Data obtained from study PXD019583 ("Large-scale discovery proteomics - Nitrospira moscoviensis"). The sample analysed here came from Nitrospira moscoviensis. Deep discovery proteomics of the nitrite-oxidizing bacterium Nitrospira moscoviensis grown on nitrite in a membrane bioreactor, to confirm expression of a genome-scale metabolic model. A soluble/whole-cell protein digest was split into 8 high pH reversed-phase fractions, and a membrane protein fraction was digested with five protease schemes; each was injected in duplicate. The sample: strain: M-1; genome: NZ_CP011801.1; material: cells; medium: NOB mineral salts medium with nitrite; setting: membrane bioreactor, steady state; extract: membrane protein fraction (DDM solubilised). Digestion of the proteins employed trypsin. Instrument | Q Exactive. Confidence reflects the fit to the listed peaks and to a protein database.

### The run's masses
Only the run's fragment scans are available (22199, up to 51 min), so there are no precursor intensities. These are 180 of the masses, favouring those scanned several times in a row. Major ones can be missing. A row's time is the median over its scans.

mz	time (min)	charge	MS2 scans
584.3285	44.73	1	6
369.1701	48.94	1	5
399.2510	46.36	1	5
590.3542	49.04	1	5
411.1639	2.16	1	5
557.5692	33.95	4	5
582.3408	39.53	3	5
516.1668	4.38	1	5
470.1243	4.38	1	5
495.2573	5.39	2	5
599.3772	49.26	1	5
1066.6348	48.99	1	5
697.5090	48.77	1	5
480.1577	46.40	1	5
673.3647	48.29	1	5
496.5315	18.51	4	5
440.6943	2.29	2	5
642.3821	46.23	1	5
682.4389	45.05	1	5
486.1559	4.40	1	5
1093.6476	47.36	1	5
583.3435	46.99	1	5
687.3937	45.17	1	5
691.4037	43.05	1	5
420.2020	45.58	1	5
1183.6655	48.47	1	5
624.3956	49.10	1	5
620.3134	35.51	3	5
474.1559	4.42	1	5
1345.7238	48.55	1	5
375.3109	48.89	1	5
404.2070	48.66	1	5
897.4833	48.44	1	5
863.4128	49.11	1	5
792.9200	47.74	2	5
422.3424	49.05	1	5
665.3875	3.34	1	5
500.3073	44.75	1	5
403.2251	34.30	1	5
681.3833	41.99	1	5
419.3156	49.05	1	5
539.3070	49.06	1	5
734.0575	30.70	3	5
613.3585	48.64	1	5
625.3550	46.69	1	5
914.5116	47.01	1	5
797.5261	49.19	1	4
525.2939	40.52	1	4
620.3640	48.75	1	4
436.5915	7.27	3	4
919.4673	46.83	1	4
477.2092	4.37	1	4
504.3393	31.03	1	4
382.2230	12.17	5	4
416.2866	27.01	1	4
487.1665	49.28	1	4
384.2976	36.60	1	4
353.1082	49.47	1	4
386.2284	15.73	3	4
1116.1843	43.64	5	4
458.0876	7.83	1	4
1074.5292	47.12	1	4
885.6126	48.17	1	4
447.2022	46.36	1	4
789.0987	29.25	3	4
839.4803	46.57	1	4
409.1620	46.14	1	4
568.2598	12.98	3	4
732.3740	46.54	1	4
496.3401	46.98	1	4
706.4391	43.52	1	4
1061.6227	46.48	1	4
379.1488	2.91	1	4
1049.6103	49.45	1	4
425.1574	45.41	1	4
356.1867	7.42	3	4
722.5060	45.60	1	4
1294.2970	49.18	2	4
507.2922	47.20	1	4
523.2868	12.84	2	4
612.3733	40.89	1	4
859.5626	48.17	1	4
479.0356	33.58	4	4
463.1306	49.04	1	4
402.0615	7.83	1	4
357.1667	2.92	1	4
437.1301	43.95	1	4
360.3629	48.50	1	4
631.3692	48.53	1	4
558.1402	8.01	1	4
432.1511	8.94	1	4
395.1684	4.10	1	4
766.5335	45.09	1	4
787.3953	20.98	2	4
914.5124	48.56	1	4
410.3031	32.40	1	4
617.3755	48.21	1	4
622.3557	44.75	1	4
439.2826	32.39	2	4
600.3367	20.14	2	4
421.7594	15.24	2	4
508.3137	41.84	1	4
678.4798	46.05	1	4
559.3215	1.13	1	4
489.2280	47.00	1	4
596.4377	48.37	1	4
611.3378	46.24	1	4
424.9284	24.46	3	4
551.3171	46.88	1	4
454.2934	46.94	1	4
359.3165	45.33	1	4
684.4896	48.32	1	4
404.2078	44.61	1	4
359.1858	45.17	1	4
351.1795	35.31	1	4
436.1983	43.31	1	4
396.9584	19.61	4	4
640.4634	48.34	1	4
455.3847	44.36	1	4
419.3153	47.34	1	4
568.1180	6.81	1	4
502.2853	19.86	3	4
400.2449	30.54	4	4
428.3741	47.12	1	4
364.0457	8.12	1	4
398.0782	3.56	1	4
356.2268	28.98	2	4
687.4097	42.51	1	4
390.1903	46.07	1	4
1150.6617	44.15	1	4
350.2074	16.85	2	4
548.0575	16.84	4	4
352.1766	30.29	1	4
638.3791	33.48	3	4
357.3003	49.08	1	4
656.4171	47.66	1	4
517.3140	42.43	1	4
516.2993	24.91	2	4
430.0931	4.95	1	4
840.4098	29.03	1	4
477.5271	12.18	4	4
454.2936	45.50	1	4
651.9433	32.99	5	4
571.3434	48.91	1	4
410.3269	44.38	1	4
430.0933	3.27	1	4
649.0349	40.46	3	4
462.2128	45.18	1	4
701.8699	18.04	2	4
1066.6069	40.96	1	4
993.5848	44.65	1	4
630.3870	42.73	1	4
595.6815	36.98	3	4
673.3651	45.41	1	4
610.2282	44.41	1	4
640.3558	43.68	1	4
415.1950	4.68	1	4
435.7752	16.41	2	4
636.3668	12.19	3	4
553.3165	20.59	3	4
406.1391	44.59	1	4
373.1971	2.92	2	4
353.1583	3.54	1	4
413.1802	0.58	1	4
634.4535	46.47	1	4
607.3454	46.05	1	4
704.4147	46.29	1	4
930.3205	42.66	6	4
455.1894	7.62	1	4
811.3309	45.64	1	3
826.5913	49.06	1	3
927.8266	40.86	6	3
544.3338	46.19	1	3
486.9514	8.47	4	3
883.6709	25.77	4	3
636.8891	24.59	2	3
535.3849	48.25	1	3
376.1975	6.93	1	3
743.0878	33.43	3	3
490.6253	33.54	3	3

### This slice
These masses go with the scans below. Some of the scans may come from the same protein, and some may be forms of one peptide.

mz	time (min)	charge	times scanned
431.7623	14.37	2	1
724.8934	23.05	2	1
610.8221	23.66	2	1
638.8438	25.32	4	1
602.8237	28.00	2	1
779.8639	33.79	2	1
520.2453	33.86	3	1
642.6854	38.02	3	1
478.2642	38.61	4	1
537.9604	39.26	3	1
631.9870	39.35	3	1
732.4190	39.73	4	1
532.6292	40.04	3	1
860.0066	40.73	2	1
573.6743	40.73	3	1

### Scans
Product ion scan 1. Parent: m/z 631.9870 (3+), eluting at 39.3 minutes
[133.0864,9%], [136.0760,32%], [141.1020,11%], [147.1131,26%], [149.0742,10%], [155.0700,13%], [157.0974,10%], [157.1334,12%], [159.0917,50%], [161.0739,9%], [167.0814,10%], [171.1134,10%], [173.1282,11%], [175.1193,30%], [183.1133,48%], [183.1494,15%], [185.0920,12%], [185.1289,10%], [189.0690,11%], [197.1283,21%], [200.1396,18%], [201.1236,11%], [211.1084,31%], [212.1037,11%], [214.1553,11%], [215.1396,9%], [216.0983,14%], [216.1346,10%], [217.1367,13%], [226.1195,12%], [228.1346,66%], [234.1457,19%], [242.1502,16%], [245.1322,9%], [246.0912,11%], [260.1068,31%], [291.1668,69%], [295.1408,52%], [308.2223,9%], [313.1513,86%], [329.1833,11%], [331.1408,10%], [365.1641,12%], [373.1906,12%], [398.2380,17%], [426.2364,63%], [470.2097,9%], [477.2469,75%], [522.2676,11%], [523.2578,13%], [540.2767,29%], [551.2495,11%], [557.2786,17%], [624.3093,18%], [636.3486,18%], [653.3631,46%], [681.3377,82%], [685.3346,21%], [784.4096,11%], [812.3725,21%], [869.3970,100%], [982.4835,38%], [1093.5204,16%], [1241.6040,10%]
Candidate: LNPSQIMQLGMGFWGSK
Conf.: 99%
Runners-up: n/a
Peaks accounted for:
147.1131  y1
157.0974  int(PS-CO)
159.0917  imm. W
161.0739  int(GM-CO)
167.0814  int(PS-H2O)
171.1134  int(LG)
185.0920  int(PS)
189.0690  int(GM)
200.1396  a2
211.1084  b2-NH3
212.1037  int(NP)
214.1553  int(QI-CO)
216.0983  int(SQ)
216.1346  y2-H2O
217.1367  int(IM-CO)
228.1346  b2
234.1457  y2
242.1502  int(QI)
245.1322  int(IM)
246.0912  int(GMG)
260.1068  int(MQ)
291.1668  y3
295.1408  int(PSQ-H2O)
313.1513  int(PSQ)
329.1833  int(SQI)
331.1408  int(WGS)
373.1906  int(QIM)
426.2364  int(PSQI)
477.2469  y4
522.2676  b5-H2O
523.2578  b5-NH3
540.2767  b5
557.2786  int(PSQIM)
624.3093  y5
653.3631  b6
681.3377  y6
685.3346  int(PSQIMQ)
784.4096  b7
812.3725  y7
869.3970  y8
982.4835  y9
1093.5204  y10-NH3

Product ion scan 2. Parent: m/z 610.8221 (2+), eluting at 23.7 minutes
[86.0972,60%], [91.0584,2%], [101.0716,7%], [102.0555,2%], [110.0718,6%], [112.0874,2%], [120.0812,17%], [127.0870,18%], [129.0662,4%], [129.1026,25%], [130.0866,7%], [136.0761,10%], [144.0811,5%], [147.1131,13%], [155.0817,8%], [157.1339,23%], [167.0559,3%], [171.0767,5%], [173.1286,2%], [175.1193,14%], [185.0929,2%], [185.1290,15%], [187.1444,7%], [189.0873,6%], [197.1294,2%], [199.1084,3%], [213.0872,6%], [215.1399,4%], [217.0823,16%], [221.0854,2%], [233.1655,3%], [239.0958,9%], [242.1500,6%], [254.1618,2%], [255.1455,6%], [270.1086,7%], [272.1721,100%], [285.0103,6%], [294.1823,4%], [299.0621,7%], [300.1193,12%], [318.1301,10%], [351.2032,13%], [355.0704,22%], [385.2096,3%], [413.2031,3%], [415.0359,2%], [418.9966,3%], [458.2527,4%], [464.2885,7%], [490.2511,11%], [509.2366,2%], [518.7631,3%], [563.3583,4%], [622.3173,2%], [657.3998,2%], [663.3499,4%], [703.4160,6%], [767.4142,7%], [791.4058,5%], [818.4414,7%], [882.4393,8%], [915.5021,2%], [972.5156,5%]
Candidate: LAGPDGM[+15.9949]VIGFK
Conf.: 99%
Runners-up: n/a
Peaks accounted for:
86.0972  imm. L/I
120.0812  imm. F
129.1026  y1-H2O
130.0866  y1-NH3
147.1131  y1
157.1339  a2
185.1290  b2
242.1500  b3
270.1086  int(GPD)
294.1823  y2
351.2032  y3
458.2527  y9-CH4SO^2+
464.2885  y4
490.2511  y9^2+
518.7631  y10^2+
563.3583  y5
703.4160  y7-CH4SO
767.4142  y7
818.4414  y8-CH4SO
882.4393  y8
915.5021  y9-CH4SO
972.5156  y10-CH4SO

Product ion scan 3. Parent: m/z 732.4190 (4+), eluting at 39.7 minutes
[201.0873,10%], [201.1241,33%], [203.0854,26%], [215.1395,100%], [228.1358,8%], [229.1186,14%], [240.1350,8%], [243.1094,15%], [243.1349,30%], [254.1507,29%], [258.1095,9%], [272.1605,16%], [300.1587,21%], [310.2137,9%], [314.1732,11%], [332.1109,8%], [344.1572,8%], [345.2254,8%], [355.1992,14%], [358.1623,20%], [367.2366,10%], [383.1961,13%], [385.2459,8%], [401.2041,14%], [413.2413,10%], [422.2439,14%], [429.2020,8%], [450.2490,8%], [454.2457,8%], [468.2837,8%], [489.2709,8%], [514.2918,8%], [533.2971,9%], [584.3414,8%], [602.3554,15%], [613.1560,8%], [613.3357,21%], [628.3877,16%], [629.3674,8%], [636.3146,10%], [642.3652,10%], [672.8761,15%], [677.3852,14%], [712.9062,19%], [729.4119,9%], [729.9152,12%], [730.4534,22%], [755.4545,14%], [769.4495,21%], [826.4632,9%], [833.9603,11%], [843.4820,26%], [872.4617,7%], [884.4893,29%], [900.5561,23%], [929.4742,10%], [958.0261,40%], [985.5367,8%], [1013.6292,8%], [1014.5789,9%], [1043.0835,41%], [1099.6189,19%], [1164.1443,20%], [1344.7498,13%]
Candidate: TLLSAIELGLFTELAKGPLDAEQLRAR via the M+1 peak
Conf.: 99%
Runners-up: n/a
Peaks accounted for:
201.0873  int(AE)
201.1241  int(LS)
215.1395  b2
229.1186  int(LD)
243.1349  int(IE)
254.1507  int(LSA-H2O)
258.1095  int(EQ)
272.1605  int(LSA)
300.1587  int(ELG)
310.2137  b3-H2O
314.1732  int(AIE)
383.1961  int(GPLD)
385.2459  int(LLSA)
401.2041  int(SAIE)
413.2413  y7-H2O^2+
422.2439  y7^2+
429.2020  int(LDAE)
468.2837  b5-H2O
613.3357  y11^2+
677.3852  y12^2+
712.9062  y13^2+
769.4495  y14^2+
826.4632  y7-NH3
833.9603  y15^2+
843.4820  y7
884.4893  y16^2+
958.0261  y17^2+
1014.5789  y18^2+
1043.0835  y19^2+
1099.6189  y20^2+
1164.1443  y21^2+

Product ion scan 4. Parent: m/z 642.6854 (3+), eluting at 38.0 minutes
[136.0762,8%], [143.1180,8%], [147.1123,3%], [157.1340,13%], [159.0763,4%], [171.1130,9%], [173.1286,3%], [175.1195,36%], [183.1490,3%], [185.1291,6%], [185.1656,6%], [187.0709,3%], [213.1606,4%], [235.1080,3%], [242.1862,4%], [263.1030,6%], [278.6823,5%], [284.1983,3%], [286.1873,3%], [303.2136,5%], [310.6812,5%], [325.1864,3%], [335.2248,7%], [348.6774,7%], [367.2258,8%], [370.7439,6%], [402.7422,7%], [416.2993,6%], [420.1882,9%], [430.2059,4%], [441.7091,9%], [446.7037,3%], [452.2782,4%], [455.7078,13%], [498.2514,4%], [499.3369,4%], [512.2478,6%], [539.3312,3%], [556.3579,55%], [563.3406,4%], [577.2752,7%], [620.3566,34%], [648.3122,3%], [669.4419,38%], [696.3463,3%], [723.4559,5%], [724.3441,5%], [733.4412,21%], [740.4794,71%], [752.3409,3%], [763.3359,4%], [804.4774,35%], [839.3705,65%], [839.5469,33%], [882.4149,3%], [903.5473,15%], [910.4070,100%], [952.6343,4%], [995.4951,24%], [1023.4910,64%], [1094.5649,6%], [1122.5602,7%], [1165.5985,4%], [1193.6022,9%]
Candidate: SARDFFDALVALGM[+15.9949]LKR
Conf.: 99%
Runners-up: n/a
Peaks accounted for:
143.1180  int(VA-CO)
157.1340  int(AL-CO)
159.0763  b2
171.1130  int(VA)
175.1195  y1
185.1291  int(AL)
185.1656  int(LV-CO)
187.0709  int(DA)
213.1606  int(LV)
235.1080  int(DF-CO)
242.1862  int(LK)
263.1030  int(DF)
278.6823  y5-CH4SO^2+
284.1983  int(ALV)
286.1873  y2-NH3
303.2136  y2
310.6812  y5^2+
335.2248  y6-CH4SO^2+
367.2258  y6^2+
370.7439  y7-CH4SO^2+
402.7422  y7^2+
416.2993  y3
420.1882  b7^2+
430.2059  b4
446.7037  b8-H2O^2+
452.2782  y8^2+
455.7078  b8^2+
499.3369  y4-CH4SO
512.2478  b9^2+
556.3579  y5-CH4SO
563.3406  y4
577.2752  b5
620.3566  y5
669.4419  y6-CH4SO
696.3463  a6
724.3441  b6
733.4412  y6
740.4794  y7-CH4SO
804.4774  y7
839.3705  b7
839.5469  y8-CH4SO
882.4149  a8
903.5473  y8
910.4070  b8
952.6343  y9-CH4SO
995.4951  a9
1023.4910  b9
1094.5649  a10
1122.5602  b10
1165.5985  a11
1193.6022  b11

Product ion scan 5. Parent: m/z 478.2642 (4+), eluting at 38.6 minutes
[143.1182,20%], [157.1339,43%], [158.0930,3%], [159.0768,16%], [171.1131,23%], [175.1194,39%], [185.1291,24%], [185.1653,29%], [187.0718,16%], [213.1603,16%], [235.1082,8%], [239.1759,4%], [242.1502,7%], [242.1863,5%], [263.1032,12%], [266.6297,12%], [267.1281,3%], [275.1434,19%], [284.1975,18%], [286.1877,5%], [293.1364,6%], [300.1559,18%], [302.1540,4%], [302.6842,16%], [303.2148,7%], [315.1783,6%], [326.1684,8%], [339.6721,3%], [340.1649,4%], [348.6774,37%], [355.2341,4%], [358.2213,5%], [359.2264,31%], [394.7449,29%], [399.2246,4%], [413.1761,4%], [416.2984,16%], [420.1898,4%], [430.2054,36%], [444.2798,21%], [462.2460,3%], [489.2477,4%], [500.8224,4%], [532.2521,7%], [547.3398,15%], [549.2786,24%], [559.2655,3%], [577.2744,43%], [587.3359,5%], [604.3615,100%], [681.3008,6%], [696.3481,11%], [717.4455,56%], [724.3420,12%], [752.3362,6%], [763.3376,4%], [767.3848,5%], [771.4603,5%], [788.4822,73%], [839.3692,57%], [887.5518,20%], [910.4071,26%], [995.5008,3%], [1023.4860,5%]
Compared with scan 4, the neutral mass is about 16.01 Da lighter. The peaks in common include scan 4's b6, b7, b7^2+, b8, b9, y1, y2 and y3. Moved by the same mass, divided by the ion's charge: scan 4's y4 to 547.3398, y5 to 604.3615, y5^2+ to 302.6842, y6 to 717.4455, y6^2+ to 359.2264.
Candidate: SARDFFDALVALGMLKR
Conf.: 99%
Runners-up: n/a
Peaks accounted for:
143.1182  int(VA-CO)
157.1339  int(AL-CO)
158.0930  b3^2+
159.0768  b2
171.1131  int(VA)
175.1194  y1
185.1291  int(AL)
185.1653  int(LV-CO)
187.0718  int(DA)
213.1603  int(LV)
235.1082  int(DF-CO)
242.1502  int(ALG)
242.1863  int(LK)
263.1032  int(DF)
284.1975  int(ALV)
286.1877  y2-NH3
300.1559  int(DAL)
302.1540  int(LGM)
302.6842  y5^2+
303.2148  y2
315.1783  b3
355.2341  int(ALVA)
359.2264  y6^2+
394.7449  y7^2+
399.2246  int(DALV)
413.1761  b4-NH3
416.2984  y3
420.1898  b7^2+
430.2054  b4
444.2798  y8^2+
500.8224  y9^2+
547.3398  y4
549.2786  a5
559.2655  b5-H2O
577.2744  b5
587.3359  y5-NH3
604.3615  y5
696.3481  a6
717.4455  y6
724.3420  b6
771.4603  y7-NH3
788.4822  y7
839.3692  b7
887.5518  y8
910.4071  b8
995.5008  a9
1023.4860  b9

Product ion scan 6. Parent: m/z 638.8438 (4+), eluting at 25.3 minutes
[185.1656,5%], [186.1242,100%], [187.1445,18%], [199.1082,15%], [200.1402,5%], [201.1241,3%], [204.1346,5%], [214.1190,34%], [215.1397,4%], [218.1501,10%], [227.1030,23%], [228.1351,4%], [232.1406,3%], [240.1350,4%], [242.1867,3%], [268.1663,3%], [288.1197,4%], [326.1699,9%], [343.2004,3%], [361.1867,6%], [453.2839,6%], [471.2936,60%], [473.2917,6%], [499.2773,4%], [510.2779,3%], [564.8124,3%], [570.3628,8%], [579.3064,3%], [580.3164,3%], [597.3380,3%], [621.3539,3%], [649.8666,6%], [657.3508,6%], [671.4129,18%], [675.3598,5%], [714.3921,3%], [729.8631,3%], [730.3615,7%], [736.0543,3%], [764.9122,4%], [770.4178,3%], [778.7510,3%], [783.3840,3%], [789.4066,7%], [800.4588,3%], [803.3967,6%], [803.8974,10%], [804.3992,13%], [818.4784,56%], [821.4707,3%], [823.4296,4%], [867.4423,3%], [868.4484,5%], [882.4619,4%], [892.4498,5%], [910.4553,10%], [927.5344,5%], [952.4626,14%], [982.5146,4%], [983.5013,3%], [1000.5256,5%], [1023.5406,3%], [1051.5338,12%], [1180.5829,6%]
Candidate: LYRFWGSLTEGLKTGRPQNEAK via the M+1 peak
Conf.: 90%
Runners-up: n/a
Peaks accounted for:
200.1402  y2-H2O
201.1241  y2-NH3
218.1501  y2
510.2779  y14^3+
564.8124  y10^2+
580.3164  b4
621.3539  y11^2+
649.8666  y12^2+
714.3921  y13^2+
764.9122  y14^2+
778.7510  b20^3+
823.4296  b6
882.4619  y8-NH3
892.4498  b7-H2O
910.4553  b7
982.5146  y9-H2O
983.5013  y9-NH3
1000.5256  y9
1023.5406  b8
1051.5338  y19-NH3^2+

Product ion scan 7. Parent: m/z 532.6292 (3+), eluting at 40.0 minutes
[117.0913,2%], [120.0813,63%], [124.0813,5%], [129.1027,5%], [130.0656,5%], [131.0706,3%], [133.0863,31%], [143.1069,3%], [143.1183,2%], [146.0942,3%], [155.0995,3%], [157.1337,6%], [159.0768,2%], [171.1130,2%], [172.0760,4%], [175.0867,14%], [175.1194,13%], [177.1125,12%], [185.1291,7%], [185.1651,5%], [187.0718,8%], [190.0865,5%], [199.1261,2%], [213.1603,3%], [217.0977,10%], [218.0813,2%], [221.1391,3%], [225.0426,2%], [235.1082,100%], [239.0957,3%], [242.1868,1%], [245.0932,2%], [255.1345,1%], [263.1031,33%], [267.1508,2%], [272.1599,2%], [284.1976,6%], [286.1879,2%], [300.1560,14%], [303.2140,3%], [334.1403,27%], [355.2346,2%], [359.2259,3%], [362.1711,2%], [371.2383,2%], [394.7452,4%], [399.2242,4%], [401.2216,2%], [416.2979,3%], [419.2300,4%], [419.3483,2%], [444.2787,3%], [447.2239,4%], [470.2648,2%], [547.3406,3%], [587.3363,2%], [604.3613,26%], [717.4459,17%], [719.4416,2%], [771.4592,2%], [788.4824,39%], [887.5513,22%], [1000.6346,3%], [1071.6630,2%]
Against scan 5, the neutral mass is about 314.16 Da lighter. The peaks in common include scan 5's y4, y5, y6, y6^2+, y7, y7^2+, y8 and y8^2+.
Candidate: DFFDALVALGMLKR
Conf.: 99%
Runners-up: n/a
Peaks accounted for:
120.0813  imm. F
143.1183  int(VA-CO)
157.1337  int(AL-CO)
159.0768  int(DA-CO)
171.1130  int(VA)
175.1194  y1
185.1291  int(AL)
185.1651  int(LV-CO)
187.0718  int(DA)
213.1603  int(LV)
235.1082  a2
242.1868  int(LK)
245.0932  b2-H2O
263.1031  b2
284.1976  int(ALV)
286.1879  y2-NH3
300.1560  int(DAL)
303.2140  y2
334.1403  int(FDA)
355.2346  int(ALVA)
359.2259  y6^2+
394.7452  y7^2+
399.2242  int(DALV)
416.2979  y3
444.2787  y8^2+
447.2239  int(FDAL)
547.3406  y4
587.3363  y5-NH3
604.3613  y5
717.4459  y6
771.4592  y7-NH3
788.4824  y7
887.5513  y8
1000.6346  y9
1071.6630  y10

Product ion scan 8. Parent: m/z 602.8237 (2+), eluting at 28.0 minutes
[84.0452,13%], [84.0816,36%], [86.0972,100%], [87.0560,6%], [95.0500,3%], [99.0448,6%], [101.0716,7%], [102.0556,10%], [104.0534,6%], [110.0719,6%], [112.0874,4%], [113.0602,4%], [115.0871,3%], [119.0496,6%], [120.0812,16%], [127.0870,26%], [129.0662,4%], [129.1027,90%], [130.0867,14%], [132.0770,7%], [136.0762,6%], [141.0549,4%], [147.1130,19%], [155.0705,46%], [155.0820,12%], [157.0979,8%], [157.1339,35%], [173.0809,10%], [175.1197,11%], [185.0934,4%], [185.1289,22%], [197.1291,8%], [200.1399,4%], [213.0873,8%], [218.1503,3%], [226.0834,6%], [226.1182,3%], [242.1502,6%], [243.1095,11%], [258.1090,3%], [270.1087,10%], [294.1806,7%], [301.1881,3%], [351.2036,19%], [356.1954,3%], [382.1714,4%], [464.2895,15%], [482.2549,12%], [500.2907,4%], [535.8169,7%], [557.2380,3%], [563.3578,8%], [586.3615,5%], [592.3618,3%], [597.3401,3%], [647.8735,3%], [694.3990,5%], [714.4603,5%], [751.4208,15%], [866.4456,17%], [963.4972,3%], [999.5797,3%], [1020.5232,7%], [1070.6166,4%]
Against scan 2, the neutral mass is about 16.00 Da lighter. The peaks in common include scan 2's b2, b3, y1, y2, y3, y4 and y5. Moved by the same mass, divided by the ion's charge: that scan's y7 to 751.4208, y8 to 866.4456, y9^2+ to 482.2549.
Candidate: LAGPDGMVIGFK
Conf.: 99%
Runners-up: n/a
Peaks accounted for:
84.0816  imm. K-NH3
86.0972  imm. L/I
101.0716  int(AG-CO)
104.0534  imm. M
120.0812  imm. F
127.0870  int(GP-CO)
129.0662  int(AG)
129.1027  y1-H2O
130.0867  y1-NH3
147.1130  y1
155.0820  int(GP)
157.1339  a2
185.0934  int(PD-CO)
185.1289  b2
213.0873  int(PD)
226.1182  int(AGP)
242.1502  b3
270.1087  int(GPD)
294.1806  y2
351.2036  y3
464.2895  y4
482.2549  y9^2+
563.3578  y5
694.3990  y6
751.4208  y7
866.4456  y8
963.4972  y9
1020.5232  y10

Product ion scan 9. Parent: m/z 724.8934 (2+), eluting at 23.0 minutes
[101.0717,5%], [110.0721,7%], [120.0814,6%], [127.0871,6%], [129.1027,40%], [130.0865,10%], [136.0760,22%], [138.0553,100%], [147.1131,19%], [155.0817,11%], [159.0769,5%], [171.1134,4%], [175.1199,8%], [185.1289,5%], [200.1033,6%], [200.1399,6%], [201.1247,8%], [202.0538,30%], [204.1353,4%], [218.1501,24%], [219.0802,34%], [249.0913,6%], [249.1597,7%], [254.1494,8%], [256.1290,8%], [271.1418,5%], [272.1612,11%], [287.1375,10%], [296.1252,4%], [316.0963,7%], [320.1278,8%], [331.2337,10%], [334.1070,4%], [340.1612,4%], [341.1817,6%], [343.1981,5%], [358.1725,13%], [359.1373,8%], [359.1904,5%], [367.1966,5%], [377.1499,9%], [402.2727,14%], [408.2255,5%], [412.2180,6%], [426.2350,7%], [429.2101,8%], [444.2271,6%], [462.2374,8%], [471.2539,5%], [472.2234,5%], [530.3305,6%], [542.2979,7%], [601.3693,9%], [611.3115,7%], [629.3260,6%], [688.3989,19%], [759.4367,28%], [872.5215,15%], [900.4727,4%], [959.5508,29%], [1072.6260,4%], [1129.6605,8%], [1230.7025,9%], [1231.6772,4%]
Candidate: AM[+15.9949]TGLSLASAQAIAK
Conf.: 99%
Runners-up: n/a
Peaks accounted for:
101.0717  imm. Q
129.1027  y1-H2O
130.0865  y1-NH3
147.1131  y1
155.0817  b2-CH4SO
200.1399  y2-H2O
201.1247  y2-NH3
218.1501  y2
219.0802  b2
254.1494  int(TGL-H2O)
256.1290  b3-CH4SO
271.1418  int(AQA)
272.1612  int(TGL)
287.1375  int(SAQ)
320.1278  b3
331.2337  y3
343.1981  int(LASA)
358.1725  int(ASAQ)
359.1373  b4-H2O
359.1904  int(TGLS)
377.1499  b4
402.2727  y4
426.2350  b5-CH4SO
472.2234  b5-H2O
530.3305  y5
601.3693  y6
688.3989  y7
759.4367  y8
872.5215  y9
959.5508  y10
1129.6605  y12
1230.7025  y13

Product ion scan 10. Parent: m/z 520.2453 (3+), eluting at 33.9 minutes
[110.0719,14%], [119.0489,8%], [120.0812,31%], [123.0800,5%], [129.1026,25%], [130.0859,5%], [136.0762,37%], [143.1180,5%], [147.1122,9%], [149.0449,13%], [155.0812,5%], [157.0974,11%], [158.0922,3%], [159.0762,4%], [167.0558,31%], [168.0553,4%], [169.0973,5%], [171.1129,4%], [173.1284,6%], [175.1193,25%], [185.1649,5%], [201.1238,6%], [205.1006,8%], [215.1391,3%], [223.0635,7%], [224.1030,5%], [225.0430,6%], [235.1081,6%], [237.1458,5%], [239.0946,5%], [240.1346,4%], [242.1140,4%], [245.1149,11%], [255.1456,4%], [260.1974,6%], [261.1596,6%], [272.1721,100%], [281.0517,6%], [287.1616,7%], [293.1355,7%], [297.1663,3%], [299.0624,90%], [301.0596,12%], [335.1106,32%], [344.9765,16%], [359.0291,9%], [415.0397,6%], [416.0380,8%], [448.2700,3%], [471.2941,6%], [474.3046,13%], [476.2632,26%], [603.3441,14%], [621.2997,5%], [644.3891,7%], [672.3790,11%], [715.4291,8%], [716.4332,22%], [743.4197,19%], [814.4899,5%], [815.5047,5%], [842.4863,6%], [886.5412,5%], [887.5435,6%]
Candidate: TGEDFFGALYADPR
Conf.: 90%
Runners-up: n/a
Peaks accounted for:
120.0812  imm. F
136.0762  imm. Y
158.0922  y1-NH3
159.0762  b2
175.1193  y1
255.1456  y2-NH3
272.1721  y2
621.2997  y5
Probable second peptide in the scan: RGVYPVAVLESLVR [z=3] - y4 474.3046, b4 476.2632, y5 603.3441, b6 672.3790, y6 716.4332, b7 743.4197, b8 842.4863, y8 886.5412

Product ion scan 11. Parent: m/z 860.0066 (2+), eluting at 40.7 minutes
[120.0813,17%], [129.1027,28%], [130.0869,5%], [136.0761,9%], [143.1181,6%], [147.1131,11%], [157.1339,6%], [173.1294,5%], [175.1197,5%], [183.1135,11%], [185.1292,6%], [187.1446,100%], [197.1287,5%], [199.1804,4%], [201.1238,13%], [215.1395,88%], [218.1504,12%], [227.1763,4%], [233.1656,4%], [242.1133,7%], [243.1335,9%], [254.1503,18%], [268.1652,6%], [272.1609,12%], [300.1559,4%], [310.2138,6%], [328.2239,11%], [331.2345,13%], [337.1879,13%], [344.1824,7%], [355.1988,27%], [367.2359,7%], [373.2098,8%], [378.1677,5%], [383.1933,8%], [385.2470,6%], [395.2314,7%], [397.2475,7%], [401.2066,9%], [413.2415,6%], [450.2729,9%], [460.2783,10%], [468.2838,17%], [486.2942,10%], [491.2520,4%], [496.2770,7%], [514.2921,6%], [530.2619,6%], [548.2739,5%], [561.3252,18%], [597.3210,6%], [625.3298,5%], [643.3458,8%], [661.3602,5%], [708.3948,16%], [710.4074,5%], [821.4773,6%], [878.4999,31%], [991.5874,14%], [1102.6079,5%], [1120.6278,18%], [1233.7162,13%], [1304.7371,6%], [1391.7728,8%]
Candidate: TLLSAIELGLFTELAK
Conf.: 99%
Runners-up: n/a
Peaks accounted for:
120.0813  imm. F
129.1027  y1-H2O
130.0869  y1-NH3
147.1131  y1
157.1339  int(AI-CO)
185.1292  int(AI)
187.1446  a2
197.1287  b2-H2O
199.1804  int(LL-CO)
201.1238  y2-NH3
215.1395  b2
218.1504  y2
227.1763  int(LL)
243.1335  int(IE)
254.1503  int(LSA-H2O)
272.1609  int(LSA)
300.1559  int(ELG)
310.2138  b3-H2O
328.2239  b3
331.2345  y3
344.1824  int(TEL)
378.1677  int(FTE)
385.2470  int(LLSA)
397.2475  b4-H2O
401.2066  int(SAIE)
413.2415  int(IELG)
460.2783  y4
468.2838  b5-H2O
486.2942  b5
491.2520  int(LFTE)
561.3252  y5
708.3948  y6
710.4074  b7-H2O
821.4773  y7
878.4999  y8
991.5874  y9
1102.6079  y10-H2O
1120.6278  y10
1233.7162  y11
1391.7728  y13

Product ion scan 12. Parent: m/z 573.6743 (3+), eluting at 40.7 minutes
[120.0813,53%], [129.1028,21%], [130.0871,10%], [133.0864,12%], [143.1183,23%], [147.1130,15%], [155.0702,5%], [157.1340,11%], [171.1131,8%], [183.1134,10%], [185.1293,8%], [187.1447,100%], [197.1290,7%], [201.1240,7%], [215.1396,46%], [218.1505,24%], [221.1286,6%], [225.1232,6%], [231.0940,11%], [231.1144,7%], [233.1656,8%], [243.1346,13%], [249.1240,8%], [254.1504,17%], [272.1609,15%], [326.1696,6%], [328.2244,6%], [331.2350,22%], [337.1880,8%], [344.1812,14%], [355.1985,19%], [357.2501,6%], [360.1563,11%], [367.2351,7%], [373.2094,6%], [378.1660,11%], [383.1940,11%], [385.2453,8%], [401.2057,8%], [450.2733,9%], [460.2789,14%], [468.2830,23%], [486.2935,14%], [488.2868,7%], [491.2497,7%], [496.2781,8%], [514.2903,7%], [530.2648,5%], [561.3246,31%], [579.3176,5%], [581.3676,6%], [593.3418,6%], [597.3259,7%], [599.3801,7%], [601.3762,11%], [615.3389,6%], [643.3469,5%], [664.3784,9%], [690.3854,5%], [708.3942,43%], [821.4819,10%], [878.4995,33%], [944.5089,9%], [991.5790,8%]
Same neutral mass as scan 11, in a different charge state and at about the same time. The peaks in common include that scan's y2, y3, y4, y5, y6, y7, y8 and y9.
Candidate: TLLSAIELGLFTELAK
Conf.: 90%
Runners-up: n/a
Peaks accounted for:
120.0813  imm. F
129.1028  y1-H2O
130.0871  y1-NH3
143.1183  int(LG-CO)
147.1130  y1
157.1340  int(AI-CO)
171.1131  int(LG)
185.1293  int(AI)
187.1447  a2
197.1290  b2-H2O
201.1240  y2-NH3
215.1396  b2
218.1505  y2
221.1286  int(FT-CO)
225.1232  int(IE-H2O)
231.1144  int(FT-H2O)
243.1346  int(IE)
249.1240  int(FT)
272.1609  y5-H2O^2+
326.1696  int(TEL-H2O)
328.2244  b3
331.2350  y3
344.1812  int(TEL)
360.1563  int(FTE-H2O)
378.1660  int(FTE)
385.2453  int(LLSA)
401.2057  int(SAIE)
460.2789  y4
468.2830  b5-H2O
486.2935  b5
491.2497  int(LFTE)
561.3246  y5
581.3676  b6-H2O
599.3801  b6
690.3854  y6-H2O
708.3942  y6
821.4819  y7
878.4995  y8
991.5790  y9

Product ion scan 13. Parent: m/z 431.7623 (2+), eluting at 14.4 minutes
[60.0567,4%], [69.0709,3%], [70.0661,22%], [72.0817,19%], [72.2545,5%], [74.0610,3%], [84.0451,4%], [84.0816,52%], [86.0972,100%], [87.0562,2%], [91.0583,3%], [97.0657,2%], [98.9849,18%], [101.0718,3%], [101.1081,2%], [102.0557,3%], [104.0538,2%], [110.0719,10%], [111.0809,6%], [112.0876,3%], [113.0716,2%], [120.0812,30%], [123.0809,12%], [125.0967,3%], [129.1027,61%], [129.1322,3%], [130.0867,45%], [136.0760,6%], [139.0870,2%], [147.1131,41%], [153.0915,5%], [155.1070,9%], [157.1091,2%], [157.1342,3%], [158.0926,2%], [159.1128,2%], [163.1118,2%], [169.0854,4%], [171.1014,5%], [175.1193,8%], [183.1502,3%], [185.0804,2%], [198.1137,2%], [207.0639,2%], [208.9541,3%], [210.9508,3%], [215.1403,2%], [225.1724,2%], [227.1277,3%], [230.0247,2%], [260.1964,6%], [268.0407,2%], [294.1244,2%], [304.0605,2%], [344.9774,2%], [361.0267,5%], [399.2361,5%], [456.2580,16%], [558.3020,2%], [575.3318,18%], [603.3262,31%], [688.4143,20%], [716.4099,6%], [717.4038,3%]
Candidate: RLEGFLK
Conf.: 95%
Runners-up: n/a
Peaks accounted for:
84.0451  imm. E-H2O
84.0816  imm. K-NH3
86.0972  imm. L/I
101.1081  imm. K
102.0557  imm. E
112.0876  imm. R-NH3
120.0812  imm. F
129.1027  y1-H2O
130.0867  y1-NH3
147.1131  y1
260.1964  y2
399.2361  b3
456.2580  b4
575.3318  a5
603.3262  b5
688.4143  a6
716.4099  b6

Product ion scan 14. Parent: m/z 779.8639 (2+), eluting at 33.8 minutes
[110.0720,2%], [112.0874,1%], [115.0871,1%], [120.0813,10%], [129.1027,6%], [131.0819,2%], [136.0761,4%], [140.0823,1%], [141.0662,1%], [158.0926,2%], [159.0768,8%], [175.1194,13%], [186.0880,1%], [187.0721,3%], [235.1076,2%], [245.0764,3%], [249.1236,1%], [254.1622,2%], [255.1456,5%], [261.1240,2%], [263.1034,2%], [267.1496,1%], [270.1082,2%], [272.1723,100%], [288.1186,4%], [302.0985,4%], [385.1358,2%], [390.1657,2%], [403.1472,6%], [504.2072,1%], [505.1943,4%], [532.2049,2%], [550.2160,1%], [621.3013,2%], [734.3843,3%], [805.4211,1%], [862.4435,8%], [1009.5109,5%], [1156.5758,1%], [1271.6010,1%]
The same neutral mass as scan 10, at another charge and at about the same time. Recurring here: that scan's b2, y1, y2 and y5.
Candidate: TGEDFFGALYADPR
Conf.: 99%
Runners-up: n/a
Peaks accounted for:
112.0874  imm. R-NH3
120.0813  imm. F
131.0819  a2
136.0761  imm. Y
141.0662  b2-H2O
158.0926  y1-NH3
159.0768  b2
175.1194  y1
187.0721  int(GE)
235.1076  int(YA)
245.0764  int(ED)
254.1622  y2-H2O
255.1456  y2-NH3
263.1034  int(DF)
270.1082  b3-H2O
272.1723  y2
288.1186  b3
302.0985  int(GED)
385.1358  b4-H2O
403.1472  b4
532.2049  b5-H2O
550.2160  b5
621.3013  y5
734.3843  y6
805.4211  y7
862.4435  y8
1009.5109  y9
1156.5758  y10
1271.6010  y11

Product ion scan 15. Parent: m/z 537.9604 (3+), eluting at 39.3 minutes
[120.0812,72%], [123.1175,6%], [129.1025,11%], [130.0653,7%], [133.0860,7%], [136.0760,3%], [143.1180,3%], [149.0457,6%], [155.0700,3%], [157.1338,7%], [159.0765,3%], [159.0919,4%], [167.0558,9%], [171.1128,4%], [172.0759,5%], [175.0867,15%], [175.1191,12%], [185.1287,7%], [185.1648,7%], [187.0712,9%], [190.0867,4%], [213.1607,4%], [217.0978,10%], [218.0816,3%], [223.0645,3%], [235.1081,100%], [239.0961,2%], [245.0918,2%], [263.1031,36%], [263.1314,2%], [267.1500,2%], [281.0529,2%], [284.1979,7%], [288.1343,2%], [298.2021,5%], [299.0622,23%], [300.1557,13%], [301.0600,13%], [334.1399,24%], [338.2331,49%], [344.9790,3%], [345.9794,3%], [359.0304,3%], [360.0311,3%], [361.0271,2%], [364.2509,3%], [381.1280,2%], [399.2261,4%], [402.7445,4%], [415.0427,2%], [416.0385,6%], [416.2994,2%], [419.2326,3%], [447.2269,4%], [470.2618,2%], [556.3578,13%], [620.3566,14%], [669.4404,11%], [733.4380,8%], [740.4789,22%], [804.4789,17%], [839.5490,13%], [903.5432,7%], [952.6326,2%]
Relative to scan 7, this peptide measures about 15.99 Da heavier. Recurring here: scan 7's b2, y1 and y3. Shifted by that mass, divided by the ion's charge: scan 7's y5 to 620.3566, y6 to 733.4380, y7 to 804.4789, y7^2+ to 402.7445, y8 to 903.5432.
Candidate: DFFDALVALGM[+15.9949]LKR
Conf.: 99%
Runners-up: n/a
Peaks accounted for:
120.0812  imm. F
143.1180  int(VA-CO)
157.1338  int(AL-CO)
159.0765  int(DA-CO)
171.1128  int(VA)
175.1191  y1
185.1287  int(AL)
185.1648  int(LV-CO)
187.0712  int(DA)
213.1607  int(LV)
235.1081  a2
245.0918  b2-H2O
263.1031  b2
284.1979  int(ALV)
300.1557  int(DAL)
334.1399  int(FDA)
399.2261  int(DALV)
402.7445  y7^2+
416.2994  y3
447.2269  int(FDAL)
556.3578  y5-CH4SO
620.3566  y5
669.4404  y6-CH4SO
733.4380  y6
740.4789  y7-CH4SO
804.4789  y7
839.5490  y8-CH4SO
903.5432  y8
952.6326  y9-CH4SO

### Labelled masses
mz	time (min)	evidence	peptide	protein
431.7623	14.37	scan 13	RLEGFLK	tcmO
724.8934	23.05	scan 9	AM[+15.9949]TGLSLASAQAIAK	tcmO
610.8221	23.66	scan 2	LAGPDGM[+15.9949]VIGFK	tcmO
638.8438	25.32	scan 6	LYRFWGSLTEGLKTGRPQNEAK via the M+1 peak	tcmO
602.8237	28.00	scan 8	LAGPDGMVIGFK	tcmO
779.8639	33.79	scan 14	TGEDFFGALYADPR	tcmO
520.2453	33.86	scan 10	TGEDFFGALYADPR	tcmO
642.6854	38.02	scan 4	SARDFFDALVALGM[+15.9949]LKR	tcmO
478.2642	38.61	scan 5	SARDFFDALVALGMLKR	tcmO
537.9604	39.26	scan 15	DFFDALVALGM[+15.9949]LKR	tcmO
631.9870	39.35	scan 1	LNPSQIMQLGMGFWGSK	tcmO
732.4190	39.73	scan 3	TLLSAIELGLFTELAKGPLDAEQLRAR via the M+1 peak	tcmO
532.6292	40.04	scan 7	DFFDALVALGMLKR	tcmO
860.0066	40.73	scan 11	TLLSAIELGLFTELAK	tcmO
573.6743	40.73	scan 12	TLLSAIELGLFTELAK	tcmO

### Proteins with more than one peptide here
- Scans 1, 2, 3, 4, 5, 6, 7, 8, 9, 10, 11, 12, 13, 14 and 15: 10 peptides of Tetracenomycin polyketide synthesis 8-O-methyl transferase TcmO (tcmO, A0A0K2GC41). These scans cover residues 6-49, 56-72, 106-163 and 326-337 of its 337 residues.